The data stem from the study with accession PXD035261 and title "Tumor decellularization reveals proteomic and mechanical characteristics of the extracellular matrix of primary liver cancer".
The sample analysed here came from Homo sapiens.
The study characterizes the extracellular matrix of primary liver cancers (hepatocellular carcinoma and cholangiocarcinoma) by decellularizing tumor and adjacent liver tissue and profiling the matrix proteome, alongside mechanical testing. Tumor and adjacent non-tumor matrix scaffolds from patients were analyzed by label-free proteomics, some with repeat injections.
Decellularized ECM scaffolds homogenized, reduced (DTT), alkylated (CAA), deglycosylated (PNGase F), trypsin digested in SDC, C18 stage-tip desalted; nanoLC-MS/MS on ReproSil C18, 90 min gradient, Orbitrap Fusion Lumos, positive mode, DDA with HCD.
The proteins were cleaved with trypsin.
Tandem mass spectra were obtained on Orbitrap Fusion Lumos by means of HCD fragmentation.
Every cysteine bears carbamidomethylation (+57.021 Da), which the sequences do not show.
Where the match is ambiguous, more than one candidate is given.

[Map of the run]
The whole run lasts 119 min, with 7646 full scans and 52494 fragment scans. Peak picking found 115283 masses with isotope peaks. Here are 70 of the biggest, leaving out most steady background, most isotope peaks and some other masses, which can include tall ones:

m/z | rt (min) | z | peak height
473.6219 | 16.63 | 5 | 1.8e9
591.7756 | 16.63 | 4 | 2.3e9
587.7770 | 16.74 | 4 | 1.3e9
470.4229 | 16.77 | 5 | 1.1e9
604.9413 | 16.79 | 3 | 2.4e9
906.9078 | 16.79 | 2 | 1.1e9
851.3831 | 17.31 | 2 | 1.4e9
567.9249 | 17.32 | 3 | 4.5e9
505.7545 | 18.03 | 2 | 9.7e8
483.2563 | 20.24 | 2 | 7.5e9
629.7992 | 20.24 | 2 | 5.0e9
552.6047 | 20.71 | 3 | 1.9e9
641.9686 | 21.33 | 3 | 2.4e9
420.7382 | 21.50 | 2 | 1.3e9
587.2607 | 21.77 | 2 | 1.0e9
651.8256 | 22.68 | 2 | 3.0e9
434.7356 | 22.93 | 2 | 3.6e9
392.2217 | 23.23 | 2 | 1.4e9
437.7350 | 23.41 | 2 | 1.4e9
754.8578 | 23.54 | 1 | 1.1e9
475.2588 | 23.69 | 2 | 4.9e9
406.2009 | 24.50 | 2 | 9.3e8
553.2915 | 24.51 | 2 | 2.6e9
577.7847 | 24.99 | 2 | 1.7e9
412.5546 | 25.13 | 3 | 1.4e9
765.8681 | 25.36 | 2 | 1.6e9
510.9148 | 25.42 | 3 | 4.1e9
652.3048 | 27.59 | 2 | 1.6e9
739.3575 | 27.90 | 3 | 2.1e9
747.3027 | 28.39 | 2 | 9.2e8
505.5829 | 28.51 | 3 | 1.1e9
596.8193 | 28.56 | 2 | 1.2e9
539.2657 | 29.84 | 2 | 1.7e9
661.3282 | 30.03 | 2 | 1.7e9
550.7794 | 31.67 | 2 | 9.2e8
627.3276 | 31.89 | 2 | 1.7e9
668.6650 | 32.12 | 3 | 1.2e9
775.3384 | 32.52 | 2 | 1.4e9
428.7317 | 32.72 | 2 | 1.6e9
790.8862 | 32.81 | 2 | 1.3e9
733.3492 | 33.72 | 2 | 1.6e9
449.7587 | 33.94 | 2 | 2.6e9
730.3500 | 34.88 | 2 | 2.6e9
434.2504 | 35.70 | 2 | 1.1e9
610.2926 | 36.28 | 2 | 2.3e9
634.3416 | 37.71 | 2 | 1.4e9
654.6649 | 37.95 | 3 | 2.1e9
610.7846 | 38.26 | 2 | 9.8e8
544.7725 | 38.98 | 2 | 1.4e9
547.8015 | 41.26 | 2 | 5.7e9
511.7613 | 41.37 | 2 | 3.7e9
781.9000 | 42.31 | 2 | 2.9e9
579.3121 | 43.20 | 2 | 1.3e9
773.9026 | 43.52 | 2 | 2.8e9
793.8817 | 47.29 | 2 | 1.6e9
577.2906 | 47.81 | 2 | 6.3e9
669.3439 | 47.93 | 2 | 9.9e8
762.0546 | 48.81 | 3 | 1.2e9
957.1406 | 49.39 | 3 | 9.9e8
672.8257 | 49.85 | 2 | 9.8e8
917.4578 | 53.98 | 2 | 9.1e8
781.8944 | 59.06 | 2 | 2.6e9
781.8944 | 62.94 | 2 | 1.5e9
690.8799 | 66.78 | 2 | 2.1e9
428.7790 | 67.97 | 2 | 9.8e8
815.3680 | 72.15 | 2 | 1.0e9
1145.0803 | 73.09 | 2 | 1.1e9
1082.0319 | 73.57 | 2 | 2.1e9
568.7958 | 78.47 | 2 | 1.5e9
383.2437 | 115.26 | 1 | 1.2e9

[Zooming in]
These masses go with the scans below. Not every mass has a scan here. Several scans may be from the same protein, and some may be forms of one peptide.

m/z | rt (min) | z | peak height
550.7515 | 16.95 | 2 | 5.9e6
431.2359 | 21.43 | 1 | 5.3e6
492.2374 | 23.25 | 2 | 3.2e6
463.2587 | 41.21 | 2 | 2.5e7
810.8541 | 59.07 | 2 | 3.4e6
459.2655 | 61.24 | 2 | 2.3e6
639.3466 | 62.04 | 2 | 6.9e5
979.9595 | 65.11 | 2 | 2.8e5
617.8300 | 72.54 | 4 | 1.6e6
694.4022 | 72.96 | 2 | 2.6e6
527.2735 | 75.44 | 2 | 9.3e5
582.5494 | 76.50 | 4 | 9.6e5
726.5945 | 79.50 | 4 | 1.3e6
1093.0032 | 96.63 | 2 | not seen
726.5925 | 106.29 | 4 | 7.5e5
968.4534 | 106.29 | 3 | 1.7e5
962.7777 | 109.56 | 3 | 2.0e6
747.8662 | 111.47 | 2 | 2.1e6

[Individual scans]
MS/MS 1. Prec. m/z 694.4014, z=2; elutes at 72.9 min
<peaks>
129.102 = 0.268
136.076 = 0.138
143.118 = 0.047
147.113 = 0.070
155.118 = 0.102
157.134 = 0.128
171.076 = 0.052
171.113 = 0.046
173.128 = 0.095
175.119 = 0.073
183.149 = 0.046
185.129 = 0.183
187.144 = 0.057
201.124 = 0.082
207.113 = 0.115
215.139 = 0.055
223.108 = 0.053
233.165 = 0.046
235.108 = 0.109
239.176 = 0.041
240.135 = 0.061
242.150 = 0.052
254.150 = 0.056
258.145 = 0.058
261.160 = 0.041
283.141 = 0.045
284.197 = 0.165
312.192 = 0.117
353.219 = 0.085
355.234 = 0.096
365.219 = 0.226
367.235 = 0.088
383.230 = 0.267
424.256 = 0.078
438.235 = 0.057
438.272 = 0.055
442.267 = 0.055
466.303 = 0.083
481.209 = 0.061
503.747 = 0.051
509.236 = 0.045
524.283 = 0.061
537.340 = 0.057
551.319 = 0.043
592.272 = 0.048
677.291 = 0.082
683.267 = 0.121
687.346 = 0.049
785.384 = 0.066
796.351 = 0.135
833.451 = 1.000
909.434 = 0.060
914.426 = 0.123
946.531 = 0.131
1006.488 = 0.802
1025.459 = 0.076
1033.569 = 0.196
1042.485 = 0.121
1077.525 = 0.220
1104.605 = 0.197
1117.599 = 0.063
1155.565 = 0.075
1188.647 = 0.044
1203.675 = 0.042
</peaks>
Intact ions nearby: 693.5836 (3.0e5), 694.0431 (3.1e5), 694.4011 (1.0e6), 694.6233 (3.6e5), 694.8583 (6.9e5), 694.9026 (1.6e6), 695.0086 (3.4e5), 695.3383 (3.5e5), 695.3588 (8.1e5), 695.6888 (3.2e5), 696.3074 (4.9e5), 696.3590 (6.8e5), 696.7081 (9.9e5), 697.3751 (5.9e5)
Top candidate: ALVASLPGQLQYK (prob. 99%)
Labelled peaks:
- y1-H2O, 129.102
- imm(Y), 136.076
- y1, 147.113
- a2, 157.134
- b2, 185.129
- int. VAS-H2O, 240.135
- int. VAS, 258.145
- int. PGQ, 283.141
- b3, 284.197
- b4, 355.234
- b5-H2O, 424.256
- y3, 438.235
- b5, 442.267
- int. PGQLQ, 524.283
- b6-H2O, 537.340
- y4, 551.319
- int. PGQLQY, 687.346
- y7, 833.451
- y8, 946.531
- y9, 1033.569
- y10, 1104.605
- y11, 1203.675

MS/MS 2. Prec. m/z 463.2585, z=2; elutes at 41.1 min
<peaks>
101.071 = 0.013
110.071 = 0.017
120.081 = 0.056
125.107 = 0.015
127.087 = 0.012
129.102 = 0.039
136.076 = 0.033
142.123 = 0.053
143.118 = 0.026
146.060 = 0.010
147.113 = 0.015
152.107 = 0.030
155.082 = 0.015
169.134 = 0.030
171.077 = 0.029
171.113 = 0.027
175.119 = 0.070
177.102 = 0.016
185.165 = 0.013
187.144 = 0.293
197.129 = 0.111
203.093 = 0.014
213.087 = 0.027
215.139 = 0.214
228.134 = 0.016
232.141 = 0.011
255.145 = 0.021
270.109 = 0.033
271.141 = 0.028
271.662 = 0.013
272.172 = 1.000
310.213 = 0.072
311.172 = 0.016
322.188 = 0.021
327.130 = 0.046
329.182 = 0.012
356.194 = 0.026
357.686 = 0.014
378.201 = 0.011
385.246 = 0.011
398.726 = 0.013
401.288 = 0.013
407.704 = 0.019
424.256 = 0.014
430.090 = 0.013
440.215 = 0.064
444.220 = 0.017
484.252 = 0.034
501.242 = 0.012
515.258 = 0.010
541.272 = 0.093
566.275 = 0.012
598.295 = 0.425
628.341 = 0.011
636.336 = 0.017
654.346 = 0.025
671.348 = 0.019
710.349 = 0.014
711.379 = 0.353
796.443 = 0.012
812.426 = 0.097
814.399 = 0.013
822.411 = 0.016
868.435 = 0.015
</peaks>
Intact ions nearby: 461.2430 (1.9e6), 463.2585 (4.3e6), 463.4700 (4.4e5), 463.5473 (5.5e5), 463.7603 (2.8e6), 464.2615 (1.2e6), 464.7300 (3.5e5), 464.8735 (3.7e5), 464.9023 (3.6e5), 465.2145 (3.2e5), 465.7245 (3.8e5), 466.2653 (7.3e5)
Top candidate: LTLGGPDPR (prob. 99%)
Labelled peaks:
- int. GP-CO, 127.087
- int. LG-CO, 143.118
- int. GP, 155.082
- int. LG, 171.113
- y1, 175.119
- a2, 187.144
- b2-H2O, 197.129
- int. PD, 213.087
- b2, 215.139
- int. LGG, 228.134
- y2-NH3, 255.145
- int. GPD, 270.109
- y5²⁺, 271.141
- y2, 272.172
- b3-H2O, 310.213
- int. GGPD, 327.130
- int. TLGG, 329.182
- y7²⁺, 356.194
- b4, 385.246
- b5-H2O, 424.256
- y4, 484.252
- y5, 541.272
- y6, 598.295
- b7-H2O, 636.336
- b7, 654.346
- y7, 711.379
- y8, 812.426

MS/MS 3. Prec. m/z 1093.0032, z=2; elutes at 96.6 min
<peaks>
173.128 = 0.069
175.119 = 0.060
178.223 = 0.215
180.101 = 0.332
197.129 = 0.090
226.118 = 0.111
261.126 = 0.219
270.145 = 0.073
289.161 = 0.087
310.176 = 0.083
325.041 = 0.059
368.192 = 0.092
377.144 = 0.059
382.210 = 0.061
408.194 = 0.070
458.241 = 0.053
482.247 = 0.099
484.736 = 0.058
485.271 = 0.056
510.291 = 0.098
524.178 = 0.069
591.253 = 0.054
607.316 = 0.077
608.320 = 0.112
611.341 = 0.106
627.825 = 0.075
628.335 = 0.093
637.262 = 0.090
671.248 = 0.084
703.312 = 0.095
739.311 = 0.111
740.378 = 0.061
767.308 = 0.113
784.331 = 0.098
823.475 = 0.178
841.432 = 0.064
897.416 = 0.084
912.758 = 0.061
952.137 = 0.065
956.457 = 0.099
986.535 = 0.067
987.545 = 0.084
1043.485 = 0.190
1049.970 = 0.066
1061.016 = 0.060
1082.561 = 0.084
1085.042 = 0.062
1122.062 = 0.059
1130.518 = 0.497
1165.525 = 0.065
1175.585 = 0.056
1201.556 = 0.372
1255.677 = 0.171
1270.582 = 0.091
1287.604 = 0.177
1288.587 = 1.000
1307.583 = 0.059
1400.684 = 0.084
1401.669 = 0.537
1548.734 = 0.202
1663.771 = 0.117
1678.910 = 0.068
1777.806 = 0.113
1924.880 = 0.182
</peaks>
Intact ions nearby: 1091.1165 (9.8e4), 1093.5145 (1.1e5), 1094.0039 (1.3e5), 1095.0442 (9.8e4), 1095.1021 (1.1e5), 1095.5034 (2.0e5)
Top candidate: LM[+15.9949]FNDFLSASSDTQ[+0.9840]TSLYK (prob. 99%)
Labelled peaks:
- b2-CH4SO, 197.129
- b2, 261.126
- y2, 310.176
- int. FND, 377.144
- b3, 408.194
- b4-CH4SO, 458.241
- y4, 510.291
- int. M[+15.9949]FND, 524.178
- y5, 611.341
- b5, 637.262
- y6, 740.378
- b6-NH3, 767.308
- b6, 784.331
- y7, 841.432
- b7, 897.416
- y8, 956.457
- y9, 1043.485
- y10, 1130.518
- y11, 1201.556
- y12-H2O, 1270.582
- y12, 1288.587
- y13, 1401.669
- y14, 1548.734
- y15, 1663.771
- y16, 1777.806
- y17, 1924.880

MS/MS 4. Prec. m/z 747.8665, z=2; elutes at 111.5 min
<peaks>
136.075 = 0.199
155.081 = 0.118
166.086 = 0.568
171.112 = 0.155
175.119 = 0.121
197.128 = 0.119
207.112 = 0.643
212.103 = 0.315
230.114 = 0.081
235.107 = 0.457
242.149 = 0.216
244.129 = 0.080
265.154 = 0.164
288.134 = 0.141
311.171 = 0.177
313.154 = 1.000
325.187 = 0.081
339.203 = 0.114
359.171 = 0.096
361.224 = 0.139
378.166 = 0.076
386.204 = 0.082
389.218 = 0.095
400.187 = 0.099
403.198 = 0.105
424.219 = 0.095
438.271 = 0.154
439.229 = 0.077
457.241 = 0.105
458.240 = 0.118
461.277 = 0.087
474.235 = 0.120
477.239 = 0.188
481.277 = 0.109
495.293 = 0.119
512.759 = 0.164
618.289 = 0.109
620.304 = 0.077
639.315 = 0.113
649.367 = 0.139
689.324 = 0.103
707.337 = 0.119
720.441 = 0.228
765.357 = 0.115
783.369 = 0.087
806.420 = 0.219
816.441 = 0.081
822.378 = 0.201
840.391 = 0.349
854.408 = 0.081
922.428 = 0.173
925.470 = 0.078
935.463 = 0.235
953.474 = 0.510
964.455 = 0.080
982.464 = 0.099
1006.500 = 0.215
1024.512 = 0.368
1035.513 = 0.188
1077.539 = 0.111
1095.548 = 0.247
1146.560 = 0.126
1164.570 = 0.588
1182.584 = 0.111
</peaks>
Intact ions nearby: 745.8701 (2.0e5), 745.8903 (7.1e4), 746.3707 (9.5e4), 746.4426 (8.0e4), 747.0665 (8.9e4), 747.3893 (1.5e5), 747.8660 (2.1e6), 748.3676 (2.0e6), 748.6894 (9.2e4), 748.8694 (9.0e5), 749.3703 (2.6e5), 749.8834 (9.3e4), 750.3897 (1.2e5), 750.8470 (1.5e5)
Top candidate: IGAFSYGSGLAASFF (prob. 99%)
Labelled peaks:
- imm(Y), 136.075
- y1, 166.086
- b2, 171.112
- int. FS-CO, 207.112
- int. AAS-H2O, 212.103
- int. AAS, 230.114
- int. FS, 235.107
- b3, 242.149
- y2, 313.154
- a4, 361.224
- b4, 389.218
- y3, 400.187
- b5-H2O, 458.240
- b6, 639.315
- b8-H2O, 765.357
- b8, 783.369
- b9-H2O, 822.378
- b9, 840.391
- b10-H2O, 935.463
- b10, 953.474
- b11-H2O, 1006.500
- b11, 1024.512
- b12-H2O, 1077.539
- b12, 1095.548
- b13-H2O, 1164.570
- b13, 1182.584

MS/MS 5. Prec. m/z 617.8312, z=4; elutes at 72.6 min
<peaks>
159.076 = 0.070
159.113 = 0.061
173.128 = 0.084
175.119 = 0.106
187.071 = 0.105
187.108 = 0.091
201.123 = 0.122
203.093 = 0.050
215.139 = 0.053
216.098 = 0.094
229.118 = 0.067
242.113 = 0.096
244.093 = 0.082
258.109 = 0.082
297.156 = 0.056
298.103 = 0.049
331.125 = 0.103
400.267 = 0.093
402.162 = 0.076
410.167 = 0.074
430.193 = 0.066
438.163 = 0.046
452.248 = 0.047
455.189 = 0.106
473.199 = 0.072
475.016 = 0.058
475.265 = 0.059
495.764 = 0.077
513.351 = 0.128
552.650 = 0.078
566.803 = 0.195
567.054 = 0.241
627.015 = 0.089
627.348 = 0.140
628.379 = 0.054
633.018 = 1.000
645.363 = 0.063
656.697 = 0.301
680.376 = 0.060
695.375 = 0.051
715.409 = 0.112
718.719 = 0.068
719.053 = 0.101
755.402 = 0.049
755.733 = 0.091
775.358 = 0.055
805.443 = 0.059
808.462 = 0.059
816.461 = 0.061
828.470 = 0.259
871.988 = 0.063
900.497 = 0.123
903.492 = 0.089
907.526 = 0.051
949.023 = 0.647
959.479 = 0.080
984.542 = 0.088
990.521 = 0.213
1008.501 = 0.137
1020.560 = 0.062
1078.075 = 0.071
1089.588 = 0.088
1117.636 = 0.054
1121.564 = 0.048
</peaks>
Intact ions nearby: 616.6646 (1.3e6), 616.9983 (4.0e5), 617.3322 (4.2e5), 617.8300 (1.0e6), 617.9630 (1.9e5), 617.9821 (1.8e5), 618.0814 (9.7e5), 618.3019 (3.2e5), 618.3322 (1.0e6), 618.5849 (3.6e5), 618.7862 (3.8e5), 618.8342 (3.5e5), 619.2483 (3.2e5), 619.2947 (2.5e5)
Top candidate: VSQDAAPGSPLDKLVSSTSDLPKR (prob. 99%)
Labelled peaks:
- int. DA-CO, 159.076
- a2, 159.113
- y1, 175.119
- int. DA, 187.071
- b2, 187.108
- int. LD-CO, 201.123
- int. SQ, 216.098
- int. LD, 229.118
- int. PGS, 242.113
- int. QD, 244.093
- int. DAA, 258.109
- b3-H2O, 297.156
- int. SQD, 331.125
- y3, 400.267
- int. SQDA, 402.162
- b4, 430.193
- y8²⁺, 452.248
- y9²⁺, 495.764
- y4, 513.351
- y15³⁺, 552.650
- y5, 628.379
- y18³⁺, 633.018
- y19³⁺, 656.697
- y20³⁺, 680.376
- y6, 715.409
- y21³⁺, 718.719
- y21³⁺ iso1, 719.053
- y7, 816.461
- y15²⁺, 828.470
- y16²⁺, 871.988
- y17²⁺, 900.497
- y8, 903.492
- y18²⁺, 949.023
- y19²⁺, 984.542
- y9, 990.521
- y10, 1089.588

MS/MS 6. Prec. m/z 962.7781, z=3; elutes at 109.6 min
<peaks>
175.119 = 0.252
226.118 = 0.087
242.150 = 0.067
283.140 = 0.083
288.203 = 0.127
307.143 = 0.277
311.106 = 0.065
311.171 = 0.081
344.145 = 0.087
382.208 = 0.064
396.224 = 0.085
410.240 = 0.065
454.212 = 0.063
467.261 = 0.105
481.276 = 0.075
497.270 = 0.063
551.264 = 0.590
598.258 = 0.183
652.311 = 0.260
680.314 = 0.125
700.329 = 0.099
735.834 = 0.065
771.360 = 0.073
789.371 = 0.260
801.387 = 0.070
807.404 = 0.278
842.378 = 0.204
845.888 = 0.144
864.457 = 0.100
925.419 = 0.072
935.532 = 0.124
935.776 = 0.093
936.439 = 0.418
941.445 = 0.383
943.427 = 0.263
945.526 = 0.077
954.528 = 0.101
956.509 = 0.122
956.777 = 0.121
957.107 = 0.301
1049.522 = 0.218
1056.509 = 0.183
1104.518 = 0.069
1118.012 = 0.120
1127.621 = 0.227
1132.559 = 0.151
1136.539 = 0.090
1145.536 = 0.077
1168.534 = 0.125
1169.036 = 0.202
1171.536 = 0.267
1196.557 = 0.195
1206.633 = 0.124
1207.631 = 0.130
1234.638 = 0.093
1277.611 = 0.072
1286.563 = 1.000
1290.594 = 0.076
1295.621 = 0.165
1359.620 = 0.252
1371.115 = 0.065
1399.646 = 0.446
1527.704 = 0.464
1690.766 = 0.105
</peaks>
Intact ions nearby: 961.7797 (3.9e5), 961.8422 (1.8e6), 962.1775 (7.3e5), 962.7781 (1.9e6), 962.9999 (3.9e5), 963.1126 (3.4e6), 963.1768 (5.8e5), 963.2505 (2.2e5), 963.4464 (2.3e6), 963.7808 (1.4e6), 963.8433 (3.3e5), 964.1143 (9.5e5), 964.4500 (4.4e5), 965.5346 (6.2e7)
Top candidate: [-17.0265]-QAGSDRPFTLDDLQYM[+15.9949]IFHTPFCK (prob. 99%)
Labelled peaks:
- int. LQ, 242.150
- y2, 307.143
- int. YM[+15.9949], 311.106
- int. LDD, 344.145
- y3, 454.212
- y4, 551.264
- b6, 598.258
- y5, 652.311
- y10²⁺, 680.314
- b13²⁺, 700.329
- y11-NH3²⁺, 735.834
- y6-H2O, 771.360
- y6, 789.371
- b8, 842.378
- b15²⁺, 845.888
- b9-H2O, 925.419
- y7, 936.439
- precursor-CH4SO³⁺, 941.445
- b9, 943.427
- precursor-H2O³⁺, 956.777
- precursor-NH3³⁺, 957.107
- y8, 1049.522
- b10, 1056.509
- b19²⁺, 1118.012
- y9-CH4SO, 1132.559
- b20²⁺, 1168.534
- b20²⁺ iso1, 1169.036
- b11, 1171.536
- y9, 1196.557
- b12, 1286.563
- b22²⁺, 1290.594
- y10-CH4SO, 1295.621
- y10, 1359.620
- b13, 1399.646
- b14, 1527.704
- b15, 1690.766

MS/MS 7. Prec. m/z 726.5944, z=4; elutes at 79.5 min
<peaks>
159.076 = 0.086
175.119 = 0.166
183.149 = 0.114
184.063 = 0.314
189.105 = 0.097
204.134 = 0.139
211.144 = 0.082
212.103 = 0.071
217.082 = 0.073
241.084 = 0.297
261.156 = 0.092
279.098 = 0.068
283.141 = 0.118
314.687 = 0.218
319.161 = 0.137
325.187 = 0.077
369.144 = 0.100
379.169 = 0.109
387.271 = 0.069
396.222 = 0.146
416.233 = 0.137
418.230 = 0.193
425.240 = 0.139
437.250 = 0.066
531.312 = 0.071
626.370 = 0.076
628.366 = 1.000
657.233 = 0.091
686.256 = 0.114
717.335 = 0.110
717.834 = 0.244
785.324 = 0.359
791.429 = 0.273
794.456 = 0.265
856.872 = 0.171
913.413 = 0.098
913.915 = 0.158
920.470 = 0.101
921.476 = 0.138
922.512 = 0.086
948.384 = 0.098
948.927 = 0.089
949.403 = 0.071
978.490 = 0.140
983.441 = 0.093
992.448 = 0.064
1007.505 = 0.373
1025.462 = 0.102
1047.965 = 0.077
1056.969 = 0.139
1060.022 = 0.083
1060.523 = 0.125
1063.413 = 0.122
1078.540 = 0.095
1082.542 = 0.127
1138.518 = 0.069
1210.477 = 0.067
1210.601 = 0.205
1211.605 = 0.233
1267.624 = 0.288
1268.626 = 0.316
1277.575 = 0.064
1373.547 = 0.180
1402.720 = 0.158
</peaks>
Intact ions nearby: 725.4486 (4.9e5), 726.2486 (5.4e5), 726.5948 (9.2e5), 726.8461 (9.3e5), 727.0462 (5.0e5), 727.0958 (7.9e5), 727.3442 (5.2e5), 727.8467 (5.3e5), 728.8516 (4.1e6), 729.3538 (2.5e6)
Top candidate: GTHM[+15.9949]ENVYDFYKPNLASEYPIVDGK (prob. 99%)
Labelled peaks:
- b2, 159.076
- int. PI-CO, 183.149
- y2, 204.134
- int. PI, 211.144
- int. PN, 212.103
- int. SE, 217.082
- int. YD, 279.098
- y6²⁺, 314.687
- y3, 319.161
- int. PNL, 325.187
- b4-CH4SO, 379.169
- y7²⁺, 396.222
- y4, 418.230
- int. PIVD, 425.240
- y5, 531.312
- y6, 628.366
- b6, 686.256
- b7, 785.324
- y7, 791.429
- b14²⁺, 856.872
- b15²⁺, 913.413
- b15²⁺ iso1, 913.915
- y8, 920.470
- b8, 948.384
- b16²⁺, 948.927
- y17²⁺, 978.490
- b17-H2O²⁺, 983.441
- b17²⁺, 992.448
- y9, 1007.505
- b18-H2O²⁺, 1047.965
- b18²⁺, 1056.969
- y18²⁺, 1060.022
- y10-H2O, 1060.523
- b9, 1063.413
- y10, 1078.540
- b10, 1210.477
- b11, 1373.547
- y13, 1402.720

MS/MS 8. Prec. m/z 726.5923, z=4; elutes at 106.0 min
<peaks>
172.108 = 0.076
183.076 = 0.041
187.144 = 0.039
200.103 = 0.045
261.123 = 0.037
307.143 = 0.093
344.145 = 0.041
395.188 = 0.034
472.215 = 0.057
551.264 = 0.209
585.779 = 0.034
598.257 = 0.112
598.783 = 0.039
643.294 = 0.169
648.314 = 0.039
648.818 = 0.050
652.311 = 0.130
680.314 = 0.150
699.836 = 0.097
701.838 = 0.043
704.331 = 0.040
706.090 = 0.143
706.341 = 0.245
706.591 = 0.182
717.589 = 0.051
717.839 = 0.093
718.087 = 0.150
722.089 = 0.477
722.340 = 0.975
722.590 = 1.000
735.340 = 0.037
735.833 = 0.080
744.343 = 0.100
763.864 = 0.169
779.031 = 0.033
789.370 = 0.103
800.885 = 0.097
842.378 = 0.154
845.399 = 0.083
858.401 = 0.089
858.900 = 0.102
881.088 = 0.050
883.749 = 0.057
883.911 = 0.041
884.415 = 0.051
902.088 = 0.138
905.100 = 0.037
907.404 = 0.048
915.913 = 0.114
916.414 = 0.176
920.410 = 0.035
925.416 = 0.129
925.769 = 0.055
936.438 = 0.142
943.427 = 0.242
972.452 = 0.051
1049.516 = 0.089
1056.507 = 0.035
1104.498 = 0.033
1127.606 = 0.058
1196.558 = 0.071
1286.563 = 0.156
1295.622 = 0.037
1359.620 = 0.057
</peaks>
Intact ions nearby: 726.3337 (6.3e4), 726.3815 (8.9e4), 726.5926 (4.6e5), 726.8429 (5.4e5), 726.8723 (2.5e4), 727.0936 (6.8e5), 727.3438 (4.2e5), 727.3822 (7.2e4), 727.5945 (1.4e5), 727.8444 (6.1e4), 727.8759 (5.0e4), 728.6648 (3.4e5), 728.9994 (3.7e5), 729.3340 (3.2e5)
Relative to scan 6, the neutral mass is about 17.03 Da heavier. Shared peaks include scan 6's y4, y5, y6, y7, y8, y9, y10 and y10²⁺.
Top candidate: QAGSDRPFTLDDLQYM[+15.9949]IFHTPFCK (prob. 99%)
Labelled peaks:
- a2, 172.108
- b2-NH3, 183.076
- b2, 200.103
- y2, 307.143
- int. LDD, 344.145
- y6²⁺, 395.188
- b9-NH3²⁺, 472.215
- y4, 551.264
- b11-H2O²⁺, 585.779
- b6-NH3, 598.257
- y9²⁺, 598.783
- b12-H2O²⁺, 643.294
- y10-CH4SO²⁺, 648.314
- y10-CH4SO²⁺ iso1, 648.818
- y5, 652.311
- y10²⁺, 680.314
- b13-H2O²⁺, 699.836
- precursor-H2O⁴⁺, 722.089
- precursor-NH3⁴⁺, 722.340
- precursor-NH3⁴⁺ iso1, 722.590
- y11-H2O²⁺, 735.340
- y11-NH3²⁺, 735.833
- y11²⁺, 744.343
- b14-H2O²⁺, 763.864
- y6, 789.370
- y12²⁺, 800.885
- b8-NH3, 842.378
- b15-H2O²⁺, 845.399
- y13²⁺, 858.401
- y13²⁺ iso1, 858.900
- y14-CH4SO²⁺, 883.911
- y14-CH4SO²⁺ iso1, 884.415
- y22³⁺, 902.088
- y14-NH3²⁺, 907.404
- y14²⁺, 915.913
- y14²⁺ iso1, 916.414
- y23³⁺, 925.769
- y7, 936.438
- b9-NH3, 943.427
- y15²⁺, 972.452
- y8, 1049.516
- b10-NH3, 1056.507
- y9, 1196.558
- b12-NH3, 1286.563
- y10-CH4SO, 1295.622
- y10, 1359.620

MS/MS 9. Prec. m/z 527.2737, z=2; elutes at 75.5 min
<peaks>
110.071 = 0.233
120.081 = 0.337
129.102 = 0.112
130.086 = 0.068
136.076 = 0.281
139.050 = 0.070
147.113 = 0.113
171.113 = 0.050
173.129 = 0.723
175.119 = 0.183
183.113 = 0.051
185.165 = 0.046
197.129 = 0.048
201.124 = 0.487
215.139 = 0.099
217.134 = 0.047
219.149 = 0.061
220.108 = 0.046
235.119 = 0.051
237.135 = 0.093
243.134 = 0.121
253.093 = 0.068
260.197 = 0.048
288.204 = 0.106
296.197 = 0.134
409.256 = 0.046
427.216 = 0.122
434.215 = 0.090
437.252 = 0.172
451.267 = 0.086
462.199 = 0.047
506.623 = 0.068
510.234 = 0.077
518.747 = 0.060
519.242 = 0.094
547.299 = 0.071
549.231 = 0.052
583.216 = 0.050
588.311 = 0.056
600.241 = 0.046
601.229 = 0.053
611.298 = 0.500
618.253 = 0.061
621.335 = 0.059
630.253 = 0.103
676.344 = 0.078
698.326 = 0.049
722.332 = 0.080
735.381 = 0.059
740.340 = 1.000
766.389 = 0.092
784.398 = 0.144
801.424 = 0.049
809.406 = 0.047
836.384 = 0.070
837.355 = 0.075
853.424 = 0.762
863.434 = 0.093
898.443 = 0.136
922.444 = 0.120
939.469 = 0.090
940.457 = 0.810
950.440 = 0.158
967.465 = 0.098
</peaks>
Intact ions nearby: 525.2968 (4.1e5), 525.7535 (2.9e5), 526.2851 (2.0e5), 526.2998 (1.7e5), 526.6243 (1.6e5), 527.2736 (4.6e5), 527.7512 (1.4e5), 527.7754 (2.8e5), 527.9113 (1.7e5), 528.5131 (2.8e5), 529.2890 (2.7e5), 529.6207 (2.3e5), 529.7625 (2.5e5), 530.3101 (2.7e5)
Top candidate: LSIQ[+0.9840]CYLR (prob. 99%)
Labelled peaks:
- imm(Y), 136.076
- a2, 173.129
- y1, 175.119
- b2-H2O, 183.113
- b2, 201.124
- int. IQ[+0.9840]-CO, 215.139
- int. IQ[+0.9840], 243.134
- y2, 288.204
- b3-H2O, 296.197
- y6²⁺, 427.216
- y3, 451.267
- y4, 611.298
- y5, 740.340
- y6, 853.424
- y7-H2O, 922.444
- y7, 940.457

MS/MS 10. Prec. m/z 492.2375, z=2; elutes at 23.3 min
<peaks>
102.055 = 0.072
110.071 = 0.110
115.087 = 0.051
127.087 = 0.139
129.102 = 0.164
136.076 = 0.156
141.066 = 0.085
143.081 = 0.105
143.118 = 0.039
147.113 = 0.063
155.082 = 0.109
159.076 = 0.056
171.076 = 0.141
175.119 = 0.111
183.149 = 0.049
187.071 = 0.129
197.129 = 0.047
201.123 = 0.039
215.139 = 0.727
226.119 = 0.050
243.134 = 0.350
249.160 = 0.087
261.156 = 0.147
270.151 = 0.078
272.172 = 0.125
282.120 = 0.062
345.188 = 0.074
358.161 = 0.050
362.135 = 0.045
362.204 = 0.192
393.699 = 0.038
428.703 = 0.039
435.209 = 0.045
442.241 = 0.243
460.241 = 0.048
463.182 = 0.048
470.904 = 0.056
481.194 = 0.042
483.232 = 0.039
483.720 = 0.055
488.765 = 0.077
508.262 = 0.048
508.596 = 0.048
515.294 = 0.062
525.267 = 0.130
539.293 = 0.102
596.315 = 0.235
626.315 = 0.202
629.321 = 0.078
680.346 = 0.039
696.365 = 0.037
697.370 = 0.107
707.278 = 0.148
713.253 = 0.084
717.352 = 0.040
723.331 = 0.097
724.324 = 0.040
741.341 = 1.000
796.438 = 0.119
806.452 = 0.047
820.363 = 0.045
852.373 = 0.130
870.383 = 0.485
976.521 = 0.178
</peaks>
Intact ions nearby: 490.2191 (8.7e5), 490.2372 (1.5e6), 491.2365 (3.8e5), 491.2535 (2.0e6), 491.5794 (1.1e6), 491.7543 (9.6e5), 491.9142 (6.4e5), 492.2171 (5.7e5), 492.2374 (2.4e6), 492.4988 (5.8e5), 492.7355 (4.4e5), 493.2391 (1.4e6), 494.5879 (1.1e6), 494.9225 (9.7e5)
Top candidate: LEDTYTNK (prob. 99%)
Labelled peaks:
- imm(E), 102.055
- y1-H2O, 129.102
- imm(Y), 136.076
- y1, 147.113
- a2, 215.139
- b2, 243.134
- y2, 261.156
- b3, 358.161
- y3, 362.204
- int. DTYT, 481.194
- precursor-H2O²⁺, 483.232
- precursor-NH3²⁺, 483.720
- y4, 525.267
- y5, 626.315
- y6, 741.341
- y7-H2O, 852.373
- y7, 870.383

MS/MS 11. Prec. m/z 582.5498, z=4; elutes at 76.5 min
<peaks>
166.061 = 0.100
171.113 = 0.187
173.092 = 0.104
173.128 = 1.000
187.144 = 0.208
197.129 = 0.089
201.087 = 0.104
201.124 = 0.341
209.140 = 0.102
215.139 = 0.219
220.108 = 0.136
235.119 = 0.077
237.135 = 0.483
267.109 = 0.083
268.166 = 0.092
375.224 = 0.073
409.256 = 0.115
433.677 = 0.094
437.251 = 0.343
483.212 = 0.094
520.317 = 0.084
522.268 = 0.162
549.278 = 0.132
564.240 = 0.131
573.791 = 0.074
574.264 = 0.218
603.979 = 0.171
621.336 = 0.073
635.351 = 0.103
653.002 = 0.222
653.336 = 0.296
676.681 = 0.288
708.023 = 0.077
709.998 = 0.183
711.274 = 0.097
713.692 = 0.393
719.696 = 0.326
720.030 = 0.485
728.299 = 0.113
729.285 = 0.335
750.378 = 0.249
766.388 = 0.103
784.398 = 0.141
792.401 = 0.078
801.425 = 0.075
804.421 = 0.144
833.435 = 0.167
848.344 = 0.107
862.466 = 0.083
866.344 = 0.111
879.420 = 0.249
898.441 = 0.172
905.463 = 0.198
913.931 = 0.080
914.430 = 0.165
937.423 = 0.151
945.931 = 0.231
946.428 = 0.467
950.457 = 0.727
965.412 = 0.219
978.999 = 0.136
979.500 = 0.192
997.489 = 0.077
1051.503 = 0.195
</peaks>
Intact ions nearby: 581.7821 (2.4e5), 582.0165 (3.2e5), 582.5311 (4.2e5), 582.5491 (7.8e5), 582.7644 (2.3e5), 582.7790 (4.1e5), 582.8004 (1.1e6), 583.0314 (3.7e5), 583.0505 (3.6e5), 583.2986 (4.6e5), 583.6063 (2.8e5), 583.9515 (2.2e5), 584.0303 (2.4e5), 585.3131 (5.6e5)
Top candidate: GLEAFGGLKLEDTYTNKDLDK (prob. 90%)
Labelled peaks:
- b2, 171.113
- y3, 375.224
- y9²⁺, 549.278
- y16³⁺, 603.979
- y17³⁺, 653.002
- y17³⁺ iso1, 653.336
- y18³⁺, 676.681
- y19³⁺, 719.696
- y19³⁺ iso1, 720.030
- y7, 833.435
- y16²⁺, 905.463
- y17²⁺, 978.999
- y17²⁺ iso1, 979.500

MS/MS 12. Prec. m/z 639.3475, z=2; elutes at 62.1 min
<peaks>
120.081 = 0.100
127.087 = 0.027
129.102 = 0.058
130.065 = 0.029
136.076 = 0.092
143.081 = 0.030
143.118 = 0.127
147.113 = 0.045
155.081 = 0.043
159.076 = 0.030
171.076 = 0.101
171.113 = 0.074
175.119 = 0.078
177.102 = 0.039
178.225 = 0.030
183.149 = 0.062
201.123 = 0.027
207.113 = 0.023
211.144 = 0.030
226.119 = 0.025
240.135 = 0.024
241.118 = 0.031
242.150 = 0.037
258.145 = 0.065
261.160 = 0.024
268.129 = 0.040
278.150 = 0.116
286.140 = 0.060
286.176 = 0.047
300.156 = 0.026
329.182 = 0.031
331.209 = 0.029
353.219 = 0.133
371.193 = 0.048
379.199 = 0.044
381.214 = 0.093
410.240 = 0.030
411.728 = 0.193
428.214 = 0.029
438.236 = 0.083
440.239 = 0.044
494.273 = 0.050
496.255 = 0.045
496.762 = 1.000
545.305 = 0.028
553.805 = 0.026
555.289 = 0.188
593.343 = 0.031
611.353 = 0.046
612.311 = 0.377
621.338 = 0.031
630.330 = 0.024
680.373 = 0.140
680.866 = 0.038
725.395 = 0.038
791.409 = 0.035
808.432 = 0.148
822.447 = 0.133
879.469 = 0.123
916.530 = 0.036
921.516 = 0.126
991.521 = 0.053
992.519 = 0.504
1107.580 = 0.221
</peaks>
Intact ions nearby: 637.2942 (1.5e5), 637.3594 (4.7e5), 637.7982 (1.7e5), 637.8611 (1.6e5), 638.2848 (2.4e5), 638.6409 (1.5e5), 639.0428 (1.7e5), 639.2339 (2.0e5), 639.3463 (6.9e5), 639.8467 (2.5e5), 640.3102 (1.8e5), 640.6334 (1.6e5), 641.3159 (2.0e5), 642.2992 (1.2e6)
Top candidate: AVN[+0.9840]ALQSVYGVR (prob. 99%)
Labelled peaks:
- imm(Y), 136.076
- a2, 143.118
- b2, 171.113
- y1, 175.119
- a3, 258.145
- b3-H2O, 268.129
- b3, 286.140
- int. N[+0.9840]AL, 300.156
- int. LQS, 329.182
- y3, 331.209
- int. N[+0.9840]ALQ, 428.214
- y4, 494.273
- y5, 593.343
- y6, 680.373
- y7-NH3, 791.409
- y7, 808.432
- y8, 921.516
- y10, 1107.580

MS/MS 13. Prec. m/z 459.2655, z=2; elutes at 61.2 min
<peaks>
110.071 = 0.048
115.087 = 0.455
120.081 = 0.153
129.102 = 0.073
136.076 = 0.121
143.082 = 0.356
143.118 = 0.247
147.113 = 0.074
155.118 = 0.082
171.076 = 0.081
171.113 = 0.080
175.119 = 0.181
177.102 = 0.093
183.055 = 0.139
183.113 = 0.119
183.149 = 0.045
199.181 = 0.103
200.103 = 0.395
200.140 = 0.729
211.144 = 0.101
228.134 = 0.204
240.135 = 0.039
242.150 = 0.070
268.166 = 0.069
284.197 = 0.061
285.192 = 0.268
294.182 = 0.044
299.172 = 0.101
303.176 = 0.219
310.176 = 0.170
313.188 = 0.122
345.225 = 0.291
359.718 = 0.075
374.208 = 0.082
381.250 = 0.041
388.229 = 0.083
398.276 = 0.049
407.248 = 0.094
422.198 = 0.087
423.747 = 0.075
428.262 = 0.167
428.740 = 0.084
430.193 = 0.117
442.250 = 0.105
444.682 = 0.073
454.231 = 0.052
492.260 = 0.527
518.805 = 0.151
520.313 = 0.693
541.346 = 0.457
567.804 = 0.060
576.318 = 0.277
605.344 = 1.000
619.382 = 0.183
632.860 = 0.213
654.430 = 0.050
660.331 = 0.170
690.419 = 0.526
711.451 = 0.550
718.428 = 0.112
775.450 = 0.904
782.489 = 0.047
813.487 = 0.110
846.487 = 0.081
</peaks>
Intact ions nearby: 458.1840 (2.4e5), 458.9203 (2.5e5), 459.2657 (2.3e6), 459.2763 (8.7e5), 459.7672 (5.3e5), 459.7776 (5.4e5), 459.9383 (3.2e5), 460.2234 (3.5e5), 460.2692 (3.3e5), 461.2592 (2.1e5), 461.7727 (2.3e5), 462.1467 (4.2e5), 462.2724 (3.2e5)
Top candidate: AAGLLM[+15.9949]GLR (prob. 99%)
Labelled peaks:
- a2, 115.087
- b2, 143.082
- y1, 175.119
- b3, 200.103
- int. AGL, 242.150
- int. GLL, 284.197
- a4, 285.192
- y5²⁺, 303.176
- b4, 313.188
- y3, 345.225
- y6²⁺, 359.718
- int. LLM[+15.9949], 374.208
- y7²⁺, 388.229
- y8²⁺, 423.747
- y4-CH4SO, 428.262
- y4, 492.260
- y5-CH4SO, 541.346
- y5, 605.344
- y6-CH4SO, 654.430
- y7-CH4SO, 711.451
- y6, 718.428
- y7, 775.450
- y8-CH4SO, 782.489
- y8, 846.487

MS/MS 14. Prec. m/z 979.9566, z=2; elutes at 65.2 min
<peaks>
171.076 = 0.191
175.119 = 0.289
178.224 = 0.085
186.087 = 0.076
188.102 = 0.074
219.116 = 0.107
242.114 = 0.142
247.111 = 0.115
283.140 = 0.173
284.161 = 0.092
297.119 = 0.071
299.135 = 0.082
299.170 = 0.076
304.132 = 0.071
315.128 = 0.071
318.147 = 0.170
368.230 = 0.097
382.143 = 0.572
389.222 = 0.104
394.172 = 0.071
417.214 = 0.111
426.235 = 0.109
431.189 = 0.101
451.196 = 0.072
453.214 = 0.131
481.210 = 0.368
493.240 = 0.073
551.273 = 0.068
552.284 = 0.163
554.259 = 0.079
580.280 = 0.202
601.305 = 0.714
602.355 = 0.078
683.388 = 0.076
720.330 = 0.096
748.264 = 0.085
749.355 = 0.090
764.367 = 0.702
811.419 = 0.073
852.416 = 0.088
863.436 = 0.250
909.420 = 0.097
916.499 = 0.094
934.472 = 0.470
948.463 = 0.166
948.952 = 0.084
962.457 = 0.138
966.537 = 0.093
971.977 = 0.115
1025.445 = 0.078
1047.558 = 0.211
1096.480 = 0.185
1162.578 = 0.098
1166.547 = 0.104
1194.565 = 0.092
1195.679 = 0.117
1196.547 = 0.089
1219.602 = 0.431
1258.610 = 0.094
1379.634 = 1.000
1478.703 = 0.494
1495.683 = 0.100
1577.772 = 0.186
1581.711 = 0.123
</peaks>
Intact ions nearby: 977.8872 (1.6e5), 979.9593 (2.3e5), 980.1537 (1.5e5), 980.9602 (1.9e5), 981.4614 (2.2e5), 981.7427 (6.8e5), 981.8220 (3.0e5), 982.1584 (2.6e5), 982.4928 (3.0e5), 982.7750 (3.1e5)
Top candidate: YAM[+15.9949]VVCGDIAVYPSGNAR (prob. 99%)
Labelled peaks:
- y1, 175.119
- int. NA, 186.087
- int. M[+15.9949]V-CO, 219.116
- int. PSG, 242.114
- int. M[+15.9949]V, 247.111
- b3-CH4SO, 318.147
- b3, 382.143
- b4-CH4SO, 417.214
- a4, 453.214
- b4, 481.210
- a5, 552.284
- b5, 580.280
- y6, 601.305
- y7, 764.367
- y8, 863.436
- y9, 934.472
- b9, 1025.445
- y10, 1047.558
- b10, 1096.480
- y11, 1162.578
- y12, 1219.602
- y13, 1379.634
- y14, 1478.703
- y15, 1577.772
- b15-H2O, 1581.711

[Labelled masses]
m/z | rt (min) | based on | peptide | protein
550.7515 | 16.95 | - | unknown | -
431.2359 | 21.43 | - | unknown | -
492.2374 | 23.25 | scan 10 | LEDTYTNK | HMGCS2
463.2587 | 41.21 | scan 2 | LTLGGPDPR | METRN
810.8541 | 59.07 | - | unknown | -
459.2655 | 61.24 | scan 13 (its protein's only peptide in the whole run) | AAGLLM[+15.9949]GLR | NPW (rests on one peptide)
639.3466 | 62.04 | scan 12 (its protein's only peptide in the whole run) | AVN[+0.9840]ALQSVYGVR | CPA6 (rests on one peptide)
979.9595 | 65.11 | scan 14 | YAM[+15.9949]VVCGDIAVYPSGNAR | HMGCS2
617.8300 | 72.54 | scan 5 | VSQDAAPGSPLDKLVSSTSDLPKR | HMGCS2
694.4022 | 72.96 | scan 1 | ALVASLPGQLQYK | ABCC6
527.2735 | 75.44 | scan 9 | LSIQ[+0.9840]CYLR | HMGCS2
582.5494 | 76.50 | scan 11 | GLEAFGGLKLEDTYTNKDLDK | HMGCS2
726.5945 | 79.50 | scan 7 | GTHM[+15.9949]ENVYDFYKPNLASEYPIVDGK | HMGCS2
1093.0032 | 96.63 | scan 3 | LM[+15.9949]FNDFLSASSDTQ[+0.9840]TSLYK | HMGCS2
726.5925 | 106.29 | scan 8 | QAGSDRPFTLDDLQYM[+15.9949]IFHTPFCK | HMGCS2
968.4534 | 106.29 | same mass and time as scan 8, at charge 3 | QAGSDRPFTLDDLQYM[+15.9949]IFHTPFCK | HMGCS2
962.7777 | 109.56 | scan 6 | [-17.0265]-QAGSDRPFTLDDLQYM[+15.9949]IFHTPFCK | HMGCS2
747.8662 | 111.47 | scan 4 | IGAFSYGSGLAASFF | HMGCS2

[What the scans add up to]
- Scans 3, 4, 5, 6, 7, 8, 9, 10, 11 and 14: 9 peptides of Hydroxymethylglutaryl-CoA synthase, mitochondrial (HMGCS2, P54868). These scans cover residues 189-206, 232-264, 283-306, 315-354, 407-421 and 425-448 of its 508 residues.